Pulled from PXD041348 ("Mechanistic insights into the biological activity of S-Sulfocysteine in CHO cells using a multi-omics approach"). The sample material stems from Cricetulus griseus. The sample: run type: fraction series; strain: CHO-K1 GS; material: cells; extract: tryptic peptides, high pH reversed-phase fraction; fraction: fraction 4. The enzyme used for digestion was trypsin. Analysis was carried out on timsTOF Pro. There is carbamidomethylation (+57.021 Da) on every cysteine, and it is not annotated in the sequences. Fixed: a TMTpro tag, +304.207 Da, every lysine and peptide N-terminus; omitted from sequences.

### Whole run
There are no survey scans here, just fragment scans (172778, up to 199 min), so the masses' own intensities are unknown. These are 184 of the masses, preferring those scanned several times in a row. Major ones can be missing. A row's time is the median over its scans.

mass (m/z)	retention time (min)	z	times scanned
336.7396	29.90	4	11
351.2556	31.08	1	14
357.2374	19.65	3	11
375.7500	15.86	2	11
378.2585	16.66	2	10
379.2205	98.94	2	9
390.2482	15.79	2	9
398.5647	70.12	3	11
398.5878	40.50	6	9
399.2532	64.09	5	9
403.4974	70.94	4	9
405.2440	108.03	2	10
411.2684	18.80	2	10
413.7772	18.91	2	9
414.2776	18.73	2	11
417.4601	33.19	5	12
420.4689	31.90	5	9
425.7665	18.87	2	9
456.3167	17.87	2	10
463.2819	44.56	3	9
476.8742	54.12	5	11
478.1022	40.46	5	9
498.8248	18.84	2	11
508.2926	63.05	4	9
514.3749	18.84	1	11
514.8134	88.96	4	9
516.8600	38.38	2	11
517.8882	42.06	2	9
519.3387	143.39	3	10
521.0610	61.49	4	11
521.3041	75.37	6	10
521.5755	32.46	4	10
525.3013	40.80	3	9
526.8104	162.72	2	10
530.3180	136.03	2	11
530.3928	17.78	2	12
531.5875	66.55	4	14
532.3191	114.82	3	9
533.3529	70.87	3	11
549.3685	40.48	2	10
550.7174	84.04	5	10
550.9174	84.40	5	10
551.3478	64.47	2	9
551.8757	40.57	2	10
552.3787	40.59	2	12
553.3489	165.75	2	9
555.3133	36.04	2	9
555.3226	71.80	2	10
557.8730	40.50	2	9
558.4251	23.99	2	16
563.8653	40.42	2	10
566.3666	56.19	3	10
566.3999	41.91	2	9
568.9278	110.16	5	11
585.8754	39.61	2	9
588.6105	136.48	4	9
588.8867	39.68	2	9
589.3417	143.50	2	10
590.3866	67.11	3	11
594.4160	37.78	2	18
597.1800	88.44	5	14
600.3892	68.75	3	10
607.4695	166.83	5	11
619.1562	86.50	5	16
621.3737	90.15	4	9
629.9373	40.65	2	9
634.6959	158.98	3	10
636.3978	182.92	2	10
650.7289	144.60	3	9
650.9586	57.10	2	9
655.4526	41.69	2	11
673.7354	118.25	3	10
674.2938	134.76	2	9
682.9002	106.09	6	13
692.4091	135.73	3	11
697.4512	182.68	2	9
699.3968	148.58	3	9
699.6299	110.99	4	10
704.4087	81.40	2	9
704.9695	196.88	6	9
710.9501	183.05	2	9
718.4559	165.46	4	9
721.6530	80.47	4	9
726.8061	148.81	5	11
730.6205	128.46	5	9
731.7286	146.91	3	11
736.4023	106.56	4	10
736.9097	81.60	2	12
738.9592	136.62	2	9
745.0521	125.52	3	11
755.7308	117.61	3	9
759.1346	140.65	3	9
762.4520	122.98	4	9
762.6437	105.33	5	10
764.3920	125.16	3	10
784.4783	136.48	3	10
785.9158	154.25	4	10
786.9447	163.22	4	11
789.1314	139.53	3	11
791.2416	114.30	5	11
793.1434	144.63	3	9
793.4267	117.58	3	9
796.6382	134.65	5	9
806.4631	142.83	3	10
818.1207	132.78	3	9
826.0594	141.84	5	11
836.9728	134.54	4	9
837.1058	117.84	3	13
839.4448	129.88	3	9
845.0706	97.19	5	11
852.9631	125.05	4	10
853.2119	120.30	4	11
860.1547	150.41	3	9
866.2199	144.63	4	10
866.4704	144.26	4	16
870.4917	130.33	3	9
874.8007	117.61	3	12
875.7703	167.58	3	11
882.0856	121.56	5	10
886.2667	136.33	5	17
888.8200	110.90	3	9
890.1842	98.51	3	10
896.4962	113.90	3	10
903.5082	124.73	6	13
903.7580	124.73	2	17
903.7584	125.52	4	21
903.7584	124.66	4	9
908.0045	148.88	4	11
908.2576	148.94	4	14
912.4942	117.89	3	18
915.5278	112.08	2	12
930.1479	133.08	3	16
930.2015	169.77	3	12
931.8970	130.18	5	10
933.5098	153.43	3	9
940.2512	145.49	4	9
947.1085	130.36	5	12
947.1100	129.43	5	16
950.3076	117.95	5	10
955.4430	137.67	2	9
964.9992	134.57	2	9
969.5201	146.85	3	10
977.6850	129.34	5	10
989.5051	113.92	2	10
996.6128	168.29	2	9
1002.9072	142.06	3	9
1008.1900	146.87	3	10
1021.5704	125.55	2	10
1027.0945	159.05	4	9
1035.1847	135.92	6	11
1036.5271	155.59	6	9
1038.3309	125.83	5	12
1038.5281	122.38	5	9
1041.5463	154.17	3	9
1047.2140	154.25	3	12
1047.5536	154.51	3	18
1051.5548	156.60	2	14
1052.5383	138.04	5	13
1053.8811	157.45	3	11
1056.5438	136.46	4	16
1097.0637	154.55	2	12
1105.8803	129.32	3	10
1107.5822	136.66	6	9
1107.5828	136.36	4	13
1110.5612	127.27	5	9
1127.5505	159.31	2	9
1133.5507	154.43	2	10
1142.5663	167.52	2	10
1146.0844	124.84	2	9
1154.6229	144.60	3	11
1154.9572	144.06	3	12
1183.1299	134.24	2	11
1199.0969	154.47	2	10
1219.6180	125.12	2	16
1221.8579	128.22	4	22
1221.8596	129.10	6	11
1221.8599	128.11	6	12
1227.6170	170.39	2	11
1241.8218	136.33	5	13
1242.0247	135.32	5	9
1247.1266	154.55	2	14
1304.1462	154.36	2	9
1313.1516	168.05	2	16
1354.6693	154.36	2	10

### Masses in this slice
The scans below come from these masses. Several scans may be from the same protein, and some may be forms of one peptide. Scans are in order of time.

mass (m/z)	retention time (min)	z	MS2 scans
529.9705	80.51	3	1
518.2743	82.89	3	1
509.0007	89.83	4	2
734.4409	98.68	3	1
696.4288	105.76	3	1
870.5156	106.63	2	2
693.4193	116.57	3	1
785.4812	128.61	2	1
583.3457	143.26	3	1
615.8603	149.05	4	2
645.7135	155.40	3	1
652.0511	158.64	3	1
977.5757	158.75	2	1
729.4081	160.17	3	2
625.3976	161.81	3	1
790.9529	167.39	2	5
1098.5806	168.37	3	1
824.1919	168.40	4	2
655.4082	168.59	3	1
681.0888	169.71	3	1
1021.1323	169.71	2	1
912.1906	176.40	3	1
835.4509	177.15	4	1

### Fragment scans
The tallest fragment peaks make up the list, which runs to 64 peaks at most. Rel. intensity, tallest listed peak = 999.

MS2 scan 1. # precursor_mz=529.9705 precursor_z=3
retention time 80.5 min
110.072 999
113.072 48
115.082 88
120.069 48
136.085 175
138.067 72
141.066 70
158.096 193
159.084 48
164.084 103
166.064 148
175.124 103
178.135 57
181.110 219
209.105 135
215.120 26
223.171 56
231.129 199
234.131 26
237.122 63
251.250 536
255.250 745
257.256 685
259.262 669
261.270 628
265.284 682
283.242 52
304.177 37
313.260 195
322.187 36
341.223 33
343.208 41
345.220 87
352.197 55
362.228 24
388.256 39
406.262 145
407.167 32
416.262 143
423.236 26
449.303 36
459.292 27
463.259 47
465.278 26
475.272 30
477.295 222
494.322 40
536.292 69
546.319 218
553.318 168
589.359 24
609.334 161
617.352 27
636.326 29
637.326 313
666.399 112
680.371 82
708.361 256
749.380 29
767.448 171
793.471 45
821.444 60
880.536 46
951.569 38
Potential peptides:
1. TACALTIHAIGR [99%]
Source protein: Proteasome adapter and scaffold protein ECM29 (Ecpas, A0A9J7JAL6)
Fragment assignments:
| m/z | ion |
|---|---|
| 345.22 | y3 |
| 416.26 | y4 |
| 553.32 | y5 |
| 666.40 | y6 |
| 767.45 | y7 |
| 880.54 | y8 |
| 951.57 | y9 |
| 406.26 | b1 |
| 477.30 | b2 |
| 637.33 | b3 |
| 708.36 | b4 |
| 821.44 | b5 |
| 536.29 | y5-17 |
| 459.29 | b2-18 |
| 449.30 | a2 |
| 609.33 | a3 |
| 680.37 | a4 |
| 322.19 | IHA internal |
| 352.20 | TIH internal |
| 423.24 | TIHA internal |
| 465.28 | LTIH internal |
| 110.07 | immonium H |

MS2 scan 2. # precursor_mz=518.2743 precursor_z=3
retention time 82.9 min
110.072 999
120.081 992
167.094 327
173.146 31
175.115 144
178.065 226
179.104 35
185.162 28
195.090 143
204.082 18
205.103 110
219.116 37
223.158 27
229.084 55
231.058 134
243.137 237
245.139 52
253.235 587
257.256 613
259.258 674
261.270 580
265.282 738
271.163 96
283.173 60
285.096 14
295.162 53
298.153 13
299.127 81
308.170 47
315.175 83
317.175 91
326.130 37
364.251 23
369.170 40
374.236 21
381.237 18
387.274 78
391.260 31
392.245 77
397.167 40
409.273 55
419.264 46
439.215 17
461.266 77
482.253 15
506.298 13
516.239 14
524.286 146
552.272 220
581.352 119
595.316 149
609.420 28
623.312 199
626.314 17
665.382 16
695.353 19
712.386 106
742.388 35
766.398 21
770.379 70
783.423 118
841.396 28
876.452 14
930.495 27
Potential peptides:
1. SCAFAMGHLVR [99%]
Source protein: Proteasome adapter and scaffold protein ECM29 (Ecpas, A0A9J7JAL6)
Fragment assignments:
| m/z | ion |
|---|---|
| 387.27 | y3 |
| 581.35 | y5 |
| 712.39 | y6 |
| 783.42 | y7 |
| 930.50 | y8 |
| 392.25 | b1 |
| 552.27 | b2 |
| 623.31 | b3 |
| 770.38 | b4 |
| 695.35 | y6-17 |
| 766.40 | y7-17 |
| 364.25 | a1 |
| 524.29 | a2 |
| 595.32 | a3 |
| 742.39 | a4 |
| 308.17 | GHL internal |
| 397.17 | AMGH internal |
| 110.07 | immonium H |
| 120.08 | immonium F |

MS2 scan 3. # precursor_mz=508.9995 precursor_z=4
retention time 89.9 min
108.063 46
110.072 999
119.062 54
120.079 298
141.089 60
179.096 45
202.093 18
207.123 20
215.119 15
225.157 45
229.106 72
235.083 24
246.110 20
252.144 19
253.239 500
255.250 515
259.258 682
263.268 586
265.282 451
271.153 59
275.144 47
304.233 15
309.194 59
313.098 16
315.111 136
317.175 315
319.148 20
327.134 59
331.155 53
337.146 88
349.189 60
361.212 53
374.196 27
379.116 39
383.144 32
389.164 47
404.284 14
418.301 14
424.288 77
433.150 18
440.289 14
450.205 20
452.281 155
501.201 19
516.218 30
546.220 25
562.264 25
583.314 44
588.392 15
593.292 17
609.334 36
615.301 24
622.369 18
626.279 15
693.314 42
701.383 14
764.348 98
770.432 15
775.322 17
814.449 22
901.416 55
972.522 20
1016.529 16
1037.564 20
Potential peptides:
1. FMNLANHHAMWNSR [90%]
Source protein: Proteasome adapter and scaffold protein ECM29 (Ecpas, A0A9J7JAL6)
Fragment assignments:
| m/z | ion |
|---|---|
| 562.26 | y4 |
| 693.31 | y5 |
| 764.35 | y6 |
| 901.42 | y7 |
| 452.28 | b1 |
| 583.31 | b2 |
| 424.29 | a1 |
| 389.16 | NHH internal |
| 110.07 | immonium H |
| 120.08 | immonium F |

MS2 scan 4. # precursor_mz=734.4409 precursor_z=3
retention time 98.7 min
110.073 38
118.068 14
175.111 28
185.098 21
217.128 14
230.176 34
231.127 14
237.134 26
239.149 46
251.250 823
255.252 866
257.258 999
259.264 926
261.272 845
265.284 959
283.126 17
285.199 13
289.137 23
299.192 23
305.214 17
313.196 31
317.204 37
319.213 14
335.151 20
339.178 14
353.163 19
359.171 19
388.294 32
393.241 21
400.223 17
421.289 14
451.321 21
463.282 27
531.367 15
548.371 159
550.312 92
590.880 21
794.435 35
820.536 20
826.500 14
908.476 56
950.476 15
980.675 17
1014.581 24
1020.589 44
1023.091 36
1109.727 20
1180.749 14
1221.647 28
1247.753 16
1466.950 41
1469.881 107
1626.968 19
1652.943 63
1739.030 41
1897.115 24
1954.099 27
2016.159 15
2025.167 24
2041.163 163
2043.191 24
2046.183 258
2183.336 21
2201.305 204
Potential peptides:
1. SASPFNLAEKPK [90%]
Source protein: Proteasome adapter and scaffold protein ECM29 (Ecpas, A0A9J7JAL6)
Fragment assignments:
| m/z | ion |
|---|---|
| 451.32 | y1 |
| 548.37 | y2 |
| 980.68 | y3 |
| 1109.73 | y4 |
| 1180.75 | y5 |
| 590.88 | y5(2+) |
| 826.50 | y9(2+) |
| 1739.03 | y10 |
| 463.28 | b2 |
| 550.31 | b3 |
| 794.44 | b5 |
| 908.48 | b6 |
| 1221.65 | b9 |
| 2201.31 | parent |
| 305.21 | tag ion |

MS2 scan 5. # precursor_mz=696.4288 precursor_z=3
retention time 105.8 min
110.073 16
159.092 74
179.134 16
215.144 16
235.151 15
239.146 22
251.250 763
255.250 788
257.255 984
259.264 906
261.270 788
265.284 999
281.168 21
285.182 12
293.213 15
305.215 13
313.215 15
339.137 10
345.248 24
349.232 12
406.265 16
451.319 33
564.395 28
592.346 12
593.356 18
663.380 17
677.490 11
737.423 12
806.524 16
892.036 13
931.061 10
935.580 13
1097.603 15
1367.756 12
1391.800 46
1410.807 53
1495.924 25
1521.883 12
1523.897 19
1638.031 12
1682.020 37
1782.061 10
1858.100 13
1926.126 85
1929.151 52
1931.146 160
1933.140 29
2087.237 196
Potential peptides:
1. TWAGKEELLK [90%]
Source protein: Proteasome adapter and scaffold protein ECM29 (Ecpas, A0A9J7JAL6)
Fragment assignments:
| m/z | ion |
|---|---|
| 451.32 | y1 |
| 564.40 | y2 |
| 677.49 | y3 |
| 806.52 | y4 |
| 935.58 | y5 |
| 1495.92 | y8 |
| 1682.02 | y9 |
| 406.27 | b1 |
| 592.35 | b2 |
| 663.38 | b3 |
| 1410.81 | b7 |
| 1523.90 | b8 |
| 159.09 | immonium W |
| 305.22 | tag ion |

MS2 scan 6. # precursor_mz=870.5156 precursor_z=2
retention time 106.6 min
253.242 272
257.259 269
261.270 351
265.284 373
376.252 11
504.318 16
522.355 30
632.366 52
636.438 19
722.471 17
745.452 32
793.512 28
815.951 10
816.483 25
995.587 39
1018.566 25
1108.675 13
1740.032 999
Potential peptides:
1. AQGAIAMASIAK [90%]
Source protein: Proteasome adapter and scaffold protein ECM29 (Ecpas, A0A9J7JAL6)
Fragment assignments:
| m/z | ion |
|---|---|
| 522.36 | y2 |
| 722.47 | y4 |
| 793.51 | y5 |
| 995.59 | y7 |
| 1108.68 | y8 |
| 376.25 | b1 |
| 504.32 | b2 |
| 632.37 | b4 |
| 745.45 | b5 |
| 816.48 | b6 |
| 1018.57 | b8 |
| 1740.03 | parent |

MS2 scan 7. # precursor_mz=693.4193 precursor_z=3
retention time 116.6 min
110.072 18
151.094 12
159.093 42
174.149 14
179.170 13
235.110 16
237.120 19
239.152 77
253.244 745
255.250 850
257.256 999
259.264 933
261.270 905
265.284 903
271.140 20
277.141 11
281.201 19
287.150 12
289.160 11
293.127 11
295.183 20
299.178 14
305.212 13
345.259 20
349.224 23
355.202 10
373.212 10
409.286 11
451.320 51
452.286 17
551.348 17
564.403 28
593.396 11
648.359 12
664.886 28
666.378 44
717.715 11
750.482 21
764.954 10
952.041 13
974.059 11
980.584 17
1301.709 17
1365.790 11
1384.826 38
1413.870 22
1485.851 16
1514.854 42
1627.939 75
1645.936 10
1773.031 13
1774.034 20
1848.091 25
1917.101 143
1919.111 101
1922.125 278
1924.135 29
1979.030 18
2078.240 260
Potential peptides:
1. FVDKTEWIK [90%]
Source protein: Proteasome adapter and scaffold protein ECM29 (Ecpas, A0A9J7JAL6)
Fragment assignments:
| m/z | ion |
|---|---|
| 451.32 | y1 |
| 564.40 | y2 |
| 750.48 | y3 |
| 980.58 | y5 |
| 452.29 | b1 |
| 551.35 | b2 |
| 666.38 | b3 |
| 664.89 | b6(2+) |
| 1514.85 | b7 |
| 1627.94 | b8 |
| 648.36 | b3-18 |
| 2078.24 | parent |
| 159.09 | immonium W |
| 305.21 | tag ion |

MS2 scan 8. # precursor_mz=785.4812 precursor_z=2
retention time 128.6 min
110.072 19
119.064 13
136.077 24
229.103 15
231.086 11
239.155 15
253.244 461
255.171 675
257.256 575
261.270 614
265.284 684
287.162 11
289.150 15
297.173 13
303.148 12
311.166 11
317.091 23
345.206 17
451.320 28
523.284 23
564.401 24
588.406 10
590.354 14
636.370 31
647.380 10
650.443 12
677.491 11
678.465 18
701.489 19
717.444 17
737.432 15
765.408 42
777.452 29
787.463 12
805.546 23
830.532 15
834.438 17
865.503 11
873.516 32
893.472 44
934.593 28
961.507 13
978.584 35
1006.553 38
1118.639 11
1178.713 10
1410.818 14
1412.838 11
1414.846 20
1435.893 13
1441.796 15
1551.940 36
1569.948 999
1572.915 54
Potential peptides:
1. SMIEQLIK [90%]
Source protein: Proteasome adapter and scaffold protein ECM29 (Ecpas, A0A9J7JAL6)
Fragment assignments:
| m/z | ion |
|---|---|
| 451.32 | y1 |
| 564.40 | y2 |
| 677.49 | y3 |
| 805.55 | y4 |
| 934.59 | y5 |
| 1178.71 | y7 |
| 523.28 | b2 |
| 636.37 | b3 |
| 765.41 | b4 |
| 893.47 | b5 |
| 1006.55 | b6 |
| 1569.95 | parent |

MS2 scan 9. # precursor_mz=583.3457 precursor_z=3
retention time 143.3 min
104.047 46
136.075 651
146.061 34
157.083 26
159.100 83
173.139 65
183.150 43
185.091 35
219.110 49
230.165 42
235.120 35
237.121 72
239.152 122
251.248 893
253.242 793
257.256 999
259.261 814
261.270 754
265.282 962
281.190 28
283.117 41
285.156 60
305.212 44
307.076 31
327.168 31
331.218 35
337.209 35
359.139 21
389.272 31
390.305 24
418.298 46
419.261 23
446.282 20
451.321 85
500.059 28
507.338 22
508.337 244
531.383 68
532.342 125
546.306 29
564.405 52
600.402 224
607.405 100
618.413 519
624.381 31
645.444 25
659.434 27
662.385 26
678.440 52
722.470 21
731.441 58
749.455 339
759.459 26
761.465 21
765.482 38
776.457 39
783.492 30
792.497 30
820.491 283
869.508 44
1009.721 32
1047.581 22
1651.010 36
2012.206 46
Potential peptides:
1. LLSMAYSAVGK [99%]
Source protein: Proteasome adapter and scaffold protein ECM29 (Ecpas, A0A9J7JAL6)
Fragment assignments:
| m/z | ion |
|---|---|
| 451.32 | y1 |
| 508.34 | y2 |
| 607.41 | y3 |
| 678.44 | y4 |
| 765.48 | y5 |
| 418.30 | b1 |
| 531.38 | b2 |
| 618.41 | b3 |
| 749.46 | b4 |
| 820.49 | b5 |
| 331.22 | y4-17(2+) |
| 600.40 | b3-18 |
| 731.44 | b4-18 |
| 390.31 | a1 |
| 792.50 | a5 |
| 136.08 | immonium Y |
| 305.21 | tag ion |

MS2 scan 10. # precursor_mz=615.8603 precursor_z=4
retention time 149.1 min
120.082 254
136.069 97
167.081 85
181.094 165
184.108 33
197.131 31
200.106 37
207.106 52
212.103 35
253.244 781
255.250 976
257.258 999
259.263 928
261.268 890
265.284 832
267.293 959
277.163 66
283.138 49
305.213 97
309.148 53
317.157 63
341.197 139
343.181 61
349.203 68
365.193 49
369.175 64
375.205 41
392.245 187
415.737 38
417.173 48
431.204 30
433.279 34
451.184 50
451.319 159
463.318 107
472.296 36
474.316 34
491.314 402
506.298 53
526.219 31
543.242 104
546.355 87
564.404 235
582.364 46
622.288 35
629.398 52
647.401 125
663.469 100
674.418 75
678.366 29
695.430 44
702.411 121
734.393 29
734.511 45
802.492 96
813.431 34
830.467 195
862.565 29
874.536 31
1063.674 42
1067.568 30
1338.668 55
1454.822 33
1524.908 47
Potential peptides:
1. SVPNQPTTNEILQAVLK [90%]
Source protein: Proteasome adapter and scaffold protein ECM29 (Ecpas, A0A9J7JAL6)
Fragment assignments:
| m/z | ion |
|---|---|
| 451.32 | y1 |
| 564.40 | y2 |
| 663.47 | y3 |
| 734.51 | y4 |
| 862.57 | y5 |
| 392.25 | b1 |
| 491.31 | b2 |
| 702.41 | b4 |
| 830.47 | b5 |
| 463.32 | a2 |
| 674.42 | a4 |
| 305.21 | tag ion |

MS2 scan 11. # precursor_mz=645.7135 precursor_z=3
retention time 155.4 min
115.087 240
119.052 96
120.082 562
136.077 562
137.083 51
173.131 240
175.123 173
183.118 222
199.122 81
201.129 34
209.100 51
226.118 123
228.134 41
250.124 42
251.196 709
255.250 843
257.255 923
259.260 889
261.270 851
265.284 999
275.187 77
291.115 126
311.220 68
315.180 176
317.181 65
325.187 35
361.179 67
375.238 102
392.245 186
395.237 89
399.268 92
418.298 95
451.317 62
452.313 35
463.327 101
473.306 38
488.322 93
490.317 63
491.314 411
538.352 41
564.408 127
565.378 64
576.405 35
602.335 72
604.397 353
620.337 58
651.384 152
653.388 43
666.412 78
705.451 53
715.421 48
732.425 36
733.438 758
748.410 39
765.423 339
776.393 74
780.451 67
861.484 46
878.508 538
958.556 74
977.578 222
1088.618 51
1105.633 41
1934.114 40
Potential peptides:
1. SVLEPQVLNYLSLR [99%]
Source protein: Proteasome adapter and scaffold protein ECM29 (Ecpas, A0A9J7JAL6)
Fragment assignments:
| m/z | ion |
|---|---|
| 375.24 | y3 |
| 488.32 | y4 |
| 651.38 | y5 |
| 765.42 | y6 |
| 878.51 | y7 |
| 977.58 | y8 |
| 1105.63 | y9 |
| 392.25 | b1 |
| 491.31 | b2 |
| 604.40 | b3 |
| 733.44 | b4 |
| 958.56 | b6 |
| 861.48 | y7-17 |
| 1088.62 | y9-17 |
| 473.31 | b2-18 |
| 715.42 | b4-18 |
| 576.41 | a3 |
| 325.19 | PQV internal |
| 136.08 | immonium Y |

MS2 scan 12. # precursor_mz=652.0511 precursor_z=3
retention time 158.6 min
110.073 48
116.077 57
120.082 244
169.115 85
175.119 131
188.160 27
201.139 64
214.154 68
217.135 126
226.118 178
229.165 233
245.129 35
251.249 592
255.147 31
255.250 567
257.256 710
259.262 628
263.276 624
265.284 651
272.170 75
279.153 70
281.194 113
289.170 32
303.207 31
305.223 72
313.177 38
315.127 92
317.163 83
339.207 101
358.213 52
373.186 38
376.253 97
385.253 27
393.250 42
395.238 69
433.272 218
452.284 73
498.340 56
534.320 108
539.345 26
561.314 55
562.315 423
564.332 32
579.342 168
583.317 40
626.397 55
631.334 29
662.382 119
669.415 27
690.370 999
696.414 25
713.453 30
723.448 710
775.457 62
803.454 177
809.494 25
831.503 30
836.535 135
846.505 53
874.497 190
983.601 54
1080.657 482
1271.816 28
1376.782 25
Potential peptides:
1. AGEQLAPFLPQLIPR [99%]
Source protein: Proteasome adapter and scaffold protein ECM29 (Ecpas, A0A9J7JAL6)
Fragment assignments:
| m/z | ion |
|---|---|
| 175.12 | y1 |
| 272.17 | y2 |
| 385.25 | y3 |
| 498.34 | y4 |
| 626.40 | y5 |
| 723.45 | y6 |
| 836.54 | y7 |
| 983.60 | y8 |
| 1080.66 | y9 |
| 376.25 | b1 |
| 433.27 | b2 |
| 562.32 | b3 |
| 690.37 | b4 |
| 803.45 | b5 |
| 874.50 | b6 |
| 255.15 | y2-17 |
| 534.32 | a3 |
| 662.38 | a4 |
| 775.46 | a5 |
| 315.13 | GEQ internal |
| 358.21 | PFL internal |
| 452.28 | LPQL internal |
| 120.08 | immonium F |

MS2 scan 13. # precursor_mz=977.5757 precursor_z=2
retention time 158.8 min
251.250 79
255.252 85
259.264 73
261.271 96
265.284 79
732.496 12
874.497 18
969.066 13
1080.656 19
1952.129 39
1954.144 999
Potential peptides:
1. AGEQLAPFLPQLIPR [60%]
Source protein: Proteasome adapter and scaffold protein ECM29 (Ecpas, A0A9J7JAL6), if the peptide is right
Fragment assignments:
| m/z | ion |
|---|---|
| 1080.66 | y9 |
| 874.50 | b6 |
| 969.07 | parent-17(2+) |
| 1954.14 | parent |

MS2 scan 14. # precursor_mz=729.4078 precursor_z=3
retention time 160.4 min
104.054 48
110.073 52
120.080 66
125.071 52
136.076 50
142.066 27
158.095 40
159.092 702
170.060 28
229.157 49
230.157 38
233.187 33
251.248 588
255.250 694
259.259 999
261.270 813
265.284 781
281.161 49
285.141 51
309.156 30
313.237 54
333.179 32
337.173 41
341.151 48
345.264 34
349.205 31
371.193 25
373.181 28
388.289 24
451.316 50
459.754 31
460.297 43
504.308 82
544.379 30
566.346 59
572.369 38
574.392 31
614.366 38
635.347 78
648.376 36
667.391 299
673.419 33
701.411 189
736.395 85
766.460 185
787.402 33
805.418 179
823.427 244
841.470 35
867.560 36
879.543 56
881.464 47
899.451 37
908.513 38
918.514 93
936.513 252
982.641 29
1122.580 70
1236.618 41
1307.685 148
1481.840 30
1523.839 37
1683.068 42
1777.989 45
Potential peptides:
1. QAMTSIWNALVTDK [99%]
Source protein: Proteasome adapter and scaffold protein ECM29 (Ecpas, A0A9J7JAL6)
Fragment assignments:
| m/z | ion |
|---|---|
| 451.32 | y1 |
| 566.35 | y2 |
| 667.39 | y3 |
| 766.46 | y4 |
| 879.54 | y5 |
| 504.31 | b2 |
| 635.35 | b3 |
| 736.40 | b4 |
| 823.43 | b5 |
| 936.51 | b6 |
| 1122.58 | b7 |
| 805.42 | b5-18 |
| 908.51 | a6 |
| 104.05 | immonium M |
| 159.09 | immonium W |

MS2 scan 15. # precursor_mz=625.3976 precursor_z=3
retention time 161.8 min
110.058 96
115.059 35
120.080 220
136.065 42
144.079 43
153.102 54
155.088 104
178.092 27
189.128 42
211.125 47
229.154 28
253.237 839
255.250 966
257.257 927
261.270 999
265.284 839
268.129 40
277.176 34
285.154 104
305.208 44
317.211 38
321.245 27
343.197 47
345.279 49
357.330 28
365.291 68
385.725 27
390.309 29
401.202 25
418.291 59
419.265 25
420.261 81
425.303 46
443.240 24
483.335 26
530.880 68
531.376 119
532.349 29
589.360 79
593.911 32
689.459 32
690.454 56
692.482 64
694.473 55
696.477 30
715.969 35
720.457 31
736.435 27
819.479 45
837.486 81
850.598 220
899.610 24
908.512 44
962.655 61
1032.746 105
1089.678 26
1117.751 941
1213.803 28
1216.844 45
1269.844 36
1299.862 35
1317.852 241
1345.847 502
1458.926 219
Potential peptides:
1. IKPLGPMLLNGL [98%]
Source protein: Proteasome adapter and scaffold protein ECM29 (Ecpas, A0A9J7JAL6)
Fragment assignments:
| m/z | ion |
|---|---|
| 418.29 | b1 |
| 850.60 | b2 |
| 1117.75 | b5 |
| 1345.85 | b7 |
| 1458.93 | b8 |
| 285.15 | y3-18 |
| 1317.85 | a7 |

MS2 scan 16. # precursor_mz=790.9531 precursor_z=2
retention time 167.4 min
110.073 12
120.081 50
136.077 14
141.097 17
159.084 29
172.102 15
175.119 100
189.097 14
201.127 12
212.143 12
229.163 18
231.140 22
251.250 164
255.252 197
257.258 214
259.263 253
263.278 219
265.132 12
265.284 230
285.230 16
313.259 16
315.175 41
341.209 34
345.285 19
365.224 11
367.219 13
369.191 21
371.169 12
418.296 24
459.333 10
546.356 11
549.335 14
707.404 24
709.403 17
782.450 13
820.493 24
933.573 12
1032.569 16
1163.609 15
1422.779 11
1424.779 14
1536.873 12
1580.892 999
Potential peptides:
1. LMSALLSGLTDR [90%]
Source protein: Proteasome adapter and scaffold protein ECM29 (Ecpas, A0A9J7JAL6)
Fragment assignments:
| m/z | ion |
|---|---|
| 175.12 | y1 |
| 1032.57 | y10 |
| 1163.61 | y11 |
| 418.30 | b1 |
| 549.34 | b2 |
| 707.40 | b4 |
| 820.49 | b5 |
| 933.57 | b6 |
| 782.45 | parent-17(2+) |
| 1580.89 | parent |

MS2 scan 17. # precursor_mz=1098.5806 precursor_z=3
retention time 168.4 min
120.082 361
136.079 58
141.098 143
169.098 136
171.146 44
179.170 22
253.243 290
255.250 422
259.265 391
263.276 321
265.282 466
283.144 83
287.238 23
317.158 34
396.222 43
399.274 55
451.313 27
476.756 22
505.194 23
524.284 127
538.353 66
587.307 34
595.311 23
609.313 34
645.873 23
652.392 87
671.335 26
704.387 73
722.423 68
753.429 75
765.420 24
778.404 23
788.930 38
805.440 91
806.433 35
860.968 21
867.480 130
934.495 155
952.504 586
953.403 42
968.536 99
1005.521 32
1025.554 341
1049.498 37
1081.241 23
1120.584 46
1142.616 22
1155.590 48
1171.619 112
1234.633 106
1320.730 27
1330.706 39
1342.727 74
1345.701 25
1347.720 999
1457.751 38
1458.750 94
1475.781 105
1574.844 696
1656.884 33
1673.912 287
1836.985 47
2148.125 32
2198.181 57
Potential peptides:
1. QAAETFPANIQVVYDGLFGTNTNSK [99%]
Source protein: Proteasome adapter and scaffold protein ECM29 (Ecpas, A0A9J7JAL6)
Fragment assignments:
| m/z | ion |
|---|---|
| 451.31 | y1 |
| 538.35 | y2 |
| 652.39 | y3 |
| 867.48 | y5 |
| 968.54 | y6 |
| 1025.55 | y7 |
| 1342.73 | y10 |
| 1457.75 | y11 |
| 1171.62 | y19(2+) |
| 704.39 | b4 |
| 805.44 | b5 |
| 952.50 | b6 |
| 1120.58 | b8 |
| 1234.63 | b9 |
| 1347.72 | b10 |
| 1475.78 | b11 |
| 1574.84 | b12 |
| 1673.91 | b13 |
| 1836.99 | b14 |
| 1155.59 | y8-17 |
| 934.50 | b6-18 |
| 1330.71 | b10-17 |
| 1458.75 | b11-17 |
| 1656.88 | b13-17 |
| 169.10 | PA internal |
| 396.22 | PANI internal |
| 524.28 | PANIQ internal |
| 120.08 | immonium F |

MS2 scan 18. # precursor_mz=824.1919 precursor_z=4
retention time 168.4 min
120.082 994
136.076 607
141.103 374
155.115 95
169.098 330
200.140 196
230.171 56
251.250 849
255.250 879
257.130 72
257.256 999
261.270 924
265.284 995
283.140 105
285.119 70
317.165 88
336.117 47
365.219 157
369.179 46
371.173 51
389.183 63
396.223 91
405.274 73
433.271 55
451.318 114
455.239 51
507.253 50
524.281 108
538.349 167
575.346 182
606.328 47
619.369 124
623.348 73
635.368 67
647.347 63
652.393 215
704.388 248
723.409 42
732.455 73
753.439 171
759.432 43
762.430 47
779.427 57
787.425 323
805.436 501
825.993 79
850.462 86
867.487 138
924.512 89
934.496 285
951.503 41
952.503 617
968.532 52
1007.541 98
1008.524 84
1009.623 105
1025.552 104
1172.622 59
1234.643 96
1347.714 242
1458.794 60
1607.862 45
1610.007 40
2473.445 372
The same neutral mass as scan 17, in a different charge state and at about the same time. The peaks in common include that scan's b9, b10, y1, y2, y3, y5, y6 and y7.
Potential peptides:
1. QAAETFPANIQVVYDGLFGTNTNSK [99%]
Source protein: Proteasome adapter and scaffold protein ECM29 (Ecpas, A0A9J7JAL6)
Fragment assignments:
| m/z | ion |
|---|---|
| 451.32 | y1 |
| 538.35 | y2 |
| 652.39 | y3 |
| 753.44 | y4 |
| 867.49 | y5 |
| 968.53 | y6 |
| 1025.55 | y7 |
| 1172.62 | y8 |
| 433.27 | b1 |
| 575.35 | b3 |
| 704.39 | b4 |
| 805.44 | b5 |
| 952.50 | b6 |
| 1234.64 | b9 |
| 1347.71 | b10 |
| 635.37 | y3-17 |
| 850.46 | y5-17 |
| 951.50 | y6-17 |
| 1007.54 | y7-18 |
| 1008.52 | y7-17 |
| 787.43 | b5-18 |
| 934.50 | b6-18 |
| 405.27 | a1 |
| 924.51 | a6 |
| 141.10 | PA-28 internal |
| 169.10 | PA internal |
| 283.14 | PAN internal |
| 336.12 | YDG internal |
| 396.22 | PANI internal |
| 524.28 | PANIQ internal |
| 623.35 | PANIQV internal |
| 120.08 | immonium F |
| 136.08 | immonium Y |

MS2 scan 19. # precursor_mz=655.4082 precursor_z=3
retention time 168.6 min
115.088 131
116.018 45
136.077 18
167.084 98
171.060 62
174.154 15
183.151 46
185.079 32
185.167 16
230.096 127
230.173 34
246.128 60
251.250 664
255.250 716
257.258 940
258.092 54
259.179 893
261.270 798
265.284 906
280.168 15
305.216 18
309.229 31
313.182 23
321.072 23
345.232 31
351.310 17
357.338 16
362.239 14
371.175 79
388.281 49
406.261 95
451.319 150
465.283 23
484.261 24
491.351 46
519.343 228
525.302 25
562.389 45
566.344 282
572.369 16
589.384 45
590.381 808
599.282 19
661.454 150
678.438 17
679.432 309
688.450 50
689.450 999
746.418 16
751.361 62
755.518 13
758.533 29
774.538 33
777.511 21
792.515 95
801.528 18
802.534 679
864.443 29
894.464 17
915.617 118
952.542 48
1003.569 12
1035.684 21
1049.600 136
Potential peptides:
1. TIAVLLPCLLDK [99%]
Source protein: Proteasome adapter and scaffold protein ECM29 (Ecpas, A0A9J7JAL6)
Fragment assignments:
| m/z | ion |
|---|---|
| 451.32 | y1 |
| 566.34 | y2 |
| 679.43 | y3 |
| 792.52 | y4 |
| 952.54 | y5 |
| 1049.60 | y6 |
| 525.30 | y6(2+) |
| 406.26 | b1 |
| 519.34 | b2 |
| 590.38 | b3 |
| 689.45 | b4 |
| 802.53 | b5 |
| 915.62 | b6 |
| 572.37 | b3-18 |
| 491.35 | a2 |
| 562.39 | a3 |
| 661.45 | a4 |
| 774.54 | a5 |
| 371.18 | LPC internal |
| 484.26 | LLPC internal |
| 599.28 | PCLLD internal |
| 305.22 | tag ion |

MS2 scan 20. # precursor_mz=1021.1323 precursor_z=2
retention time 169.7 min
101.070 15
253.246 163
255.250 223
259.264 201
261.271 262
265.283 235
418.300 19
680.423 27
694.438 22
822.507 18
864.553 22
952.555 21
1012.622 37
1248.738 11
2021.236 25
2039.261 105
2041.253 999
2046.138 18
Potential peptides:
1. LYLQELIAITQK [90%]
Source protein: Proteasome adapter and scaffold protein ECM29 (Ecpas, A0A9J7JAL6)
Fragment assignments:
| m/z | ion |
|---|---|
| 680.42 | y3 |
| 864.55 | y5 |
| 418.30 | b1 |
| 694.44 | b3 |
| 822.51 | b4 |
| 1248.74 | b8 |
| 1012.62 | parent-17(2+) |
| 2041.25 | parent |
| 101.07 | immonium Q |

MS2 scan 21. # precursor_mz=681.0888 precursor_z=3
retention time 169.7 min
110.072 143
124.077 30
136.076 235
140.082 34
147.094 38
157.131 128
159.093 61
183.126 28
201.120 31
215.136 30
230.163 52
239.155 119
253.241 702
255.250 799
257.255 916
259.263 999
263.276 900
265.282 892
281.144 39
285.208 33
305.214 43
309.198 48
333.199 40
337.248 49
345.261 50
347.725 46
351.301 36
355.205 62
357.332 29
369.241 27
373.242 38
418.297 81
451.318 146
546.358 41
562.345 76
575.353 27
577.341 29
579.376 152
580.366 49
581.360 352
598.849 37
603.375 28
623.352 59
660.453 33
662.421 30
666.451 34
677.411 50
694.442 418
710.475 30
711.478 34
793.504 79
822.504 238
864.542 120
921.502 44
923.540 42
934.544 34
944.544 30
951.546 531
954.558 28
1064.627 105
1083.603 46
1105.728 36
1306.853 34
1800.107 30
Same neutral mass as scan 20, at another charge and at about the same time. The peaks in common include that scan's b1, b3, b4 and y5.
Potential peptides:
1. LYLQELIAITQK [99%]
Source protein: Proteasome adapter and scaffold protein ECM29 (Ecpas, A0A9J7JAL6)
Fragment assignments:
| m/z | ion |
|---|---|
| 451.32 | y1 |
| 579.38 | y2 |
| 793.50 | y4 |
| 864.54 | y5 |
| 418.30 | b1 |
| 581.36 | b2 |
| 694.44 | b3 |
| 822.50 | b4 |
| 951.55 | b5 |
| 1064.63 | b6 |
| 562.35 | y2-17 |
| 666.45 | a3 |
| 136.08 | immonium Y |
| 305.21 | tag ion |

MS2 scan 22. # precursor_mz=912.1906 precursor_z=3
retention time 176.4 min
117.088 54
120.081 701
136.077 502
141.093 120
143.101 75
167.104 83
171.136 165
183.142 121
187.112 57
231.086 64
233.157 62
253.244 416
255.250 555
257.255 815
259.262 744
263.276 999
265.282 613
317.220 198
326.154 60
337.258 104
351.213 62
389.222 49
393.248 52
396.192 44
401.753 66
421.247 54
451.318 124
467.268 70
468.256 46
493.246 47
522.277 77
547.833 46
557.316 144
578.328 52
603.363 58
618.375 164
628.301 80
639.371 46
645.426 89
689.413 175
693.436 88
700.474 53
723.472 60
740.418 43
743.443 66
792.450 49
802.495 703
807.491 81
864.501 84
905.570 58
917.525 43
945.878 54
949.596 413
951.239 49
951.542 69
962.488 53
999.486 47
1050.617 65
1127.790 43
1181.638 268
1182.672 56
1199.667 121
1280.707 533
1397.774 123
Potential peptides:
1. ELAALFYSVVVSTVSGNELK [99%]
Source protein: Proteasome adapter and scaffold protein ECM29 (Ecpas, A0A9J7JAL6)
Fragment assignments:
| m/z | ion |
|---|---|
| 451.32 | y1 |
| 693.44 | y3 |
| 807.49 | y4 |
| 864.50 | y5 |
| 951.54 | y6 |
| 1050.62 | y7 |
| 618.38 | b3 |
| 689.41 | b4 |
| 802.50 | b5 |
| 1199.67 | b8 |
| 1397.77 | b10 |
| 467.27 | y6-18(2+) |
| 1181.64 | b8-18 |
| 1280.71 | b9-18 |
| 120.08 | immonium F |
| 136.08 | immonium Y |

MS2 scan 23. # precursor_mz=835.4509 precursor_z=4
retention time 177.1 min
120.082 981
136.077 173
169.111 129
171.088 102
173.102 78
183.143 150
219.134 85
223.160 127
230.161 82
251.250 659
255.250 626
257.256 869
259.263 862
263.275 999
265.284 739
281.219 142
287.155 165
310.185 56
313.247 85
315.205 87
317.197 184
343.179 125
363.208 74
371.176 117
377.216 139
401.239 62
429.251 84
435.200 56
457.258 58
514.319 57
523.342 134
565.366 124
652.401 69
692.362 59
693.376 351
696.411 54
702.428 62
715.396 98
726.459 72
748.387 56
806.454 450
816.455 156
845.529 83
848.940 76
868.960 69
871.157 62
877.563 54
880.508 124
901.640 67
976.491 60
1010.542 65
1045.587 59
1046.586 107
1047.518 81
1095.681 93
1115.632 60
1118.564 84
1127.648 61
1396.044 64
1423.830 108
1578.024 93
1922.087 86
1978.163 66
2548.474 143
Potential peptides:
1. SATEIIGSFLDSTSPLLAIAACTALGEIGR [60%]
Source protein: Proteasome adapter and scaffold protein ECM29 (Ecpas, A0A9J7JAL6), if the peptide is right
Fragment assignments:
| m/z | ion |
|---|---|
| 715.40 | y7 |
| 816.46 | y8 |
| 976.49 | y9 |
| 1047.52 | y10 |
| 1118.56 | y11 |
| 693.38 | b4 |
| 806.45 | b5 |
| 1045.59 | b8-18 |
| 120.08 | immonium F |

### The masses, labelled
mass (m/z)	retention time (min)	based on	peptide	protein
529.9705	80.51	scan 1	TACALTIHAIGR	Ecpas
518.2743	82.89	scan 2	SCAFAMGHLVR	Ecpas
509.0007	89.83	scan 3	FMNLANHHAMWNSR	Ecpas
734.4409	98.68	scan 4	SASPFNLAEKPK	Ecpas
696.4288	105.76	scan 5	TWAGKEELLK	Ecpas
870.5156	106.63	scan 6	AQGAIAMASIAK	Ecpas
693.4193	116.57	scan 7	FVDKTEWIK	Ecpas
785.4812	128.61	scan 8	SMIEQLIK	Ecpas
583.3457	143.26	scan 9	LLSMAYSAVGK	Ecpas
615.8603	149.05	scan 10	SVPNQPTTNEILQAVLK	Ecpas
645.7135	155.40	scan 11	SVLEPQVLNYLSLR	Ecpas
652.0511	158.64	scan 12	AGEQLAPFLPQLIPR	Ecpas
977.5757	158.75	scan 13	AGEQLAPFLPQLIPR (uncertain)	Ecpas, if the peptide is right
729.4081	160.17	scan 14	QAMTSIWNALVTDK	Ecpas
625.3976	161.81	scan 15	IKPLGPMLLNGL	Ecpas
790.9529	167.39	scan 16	LMSALLSGLTDR	Ecpas
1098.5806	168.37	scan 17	QAAETFPANIQVVYDGLFGTNTNSK	Ecpas
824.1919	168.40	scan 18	QAAETFPANIQVVYDGLFGTNTNSK	Ecpas
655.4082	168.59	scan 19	TIAVLLPCLLDK	Ecpas
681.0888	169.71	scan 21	LYLQELIAITQK	Ecpas
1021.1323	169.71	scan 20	LYLQELIAITQK	Ecpas
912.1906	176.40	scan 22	ELAALFYSVVVSTVSGNELK	Ecpas
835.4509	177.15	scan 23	SATEIIGSFLDSTSPLLAIAACTALGEIGR (uncertain)	Ecpas, if the peptide is right

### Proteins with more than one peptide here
- Scans 1, 2, 3, 4, 5, 6, 7, 8, 9, 10, 11, 12, 14, 15, 16, 17, 18, 19, 20, 21 and 22: 19 peptides of Proteasome adapter and scaffold protein ECM29 (Ecpas, A0A9J7JAL6). These scans cover residues 157-168, 346-370, 391-402, 415-425, 691-699, 711-738, 1085-1098, 1112-1126, 1140-1153, 1250-1261, 1305-1318, 1401-1412, 1419-1429, 1457-1468, 1523-1534, 1545-1556, 1581-1590 and 1606-1622 of its 1845 residues. Scans 13 and 23 may belong here too.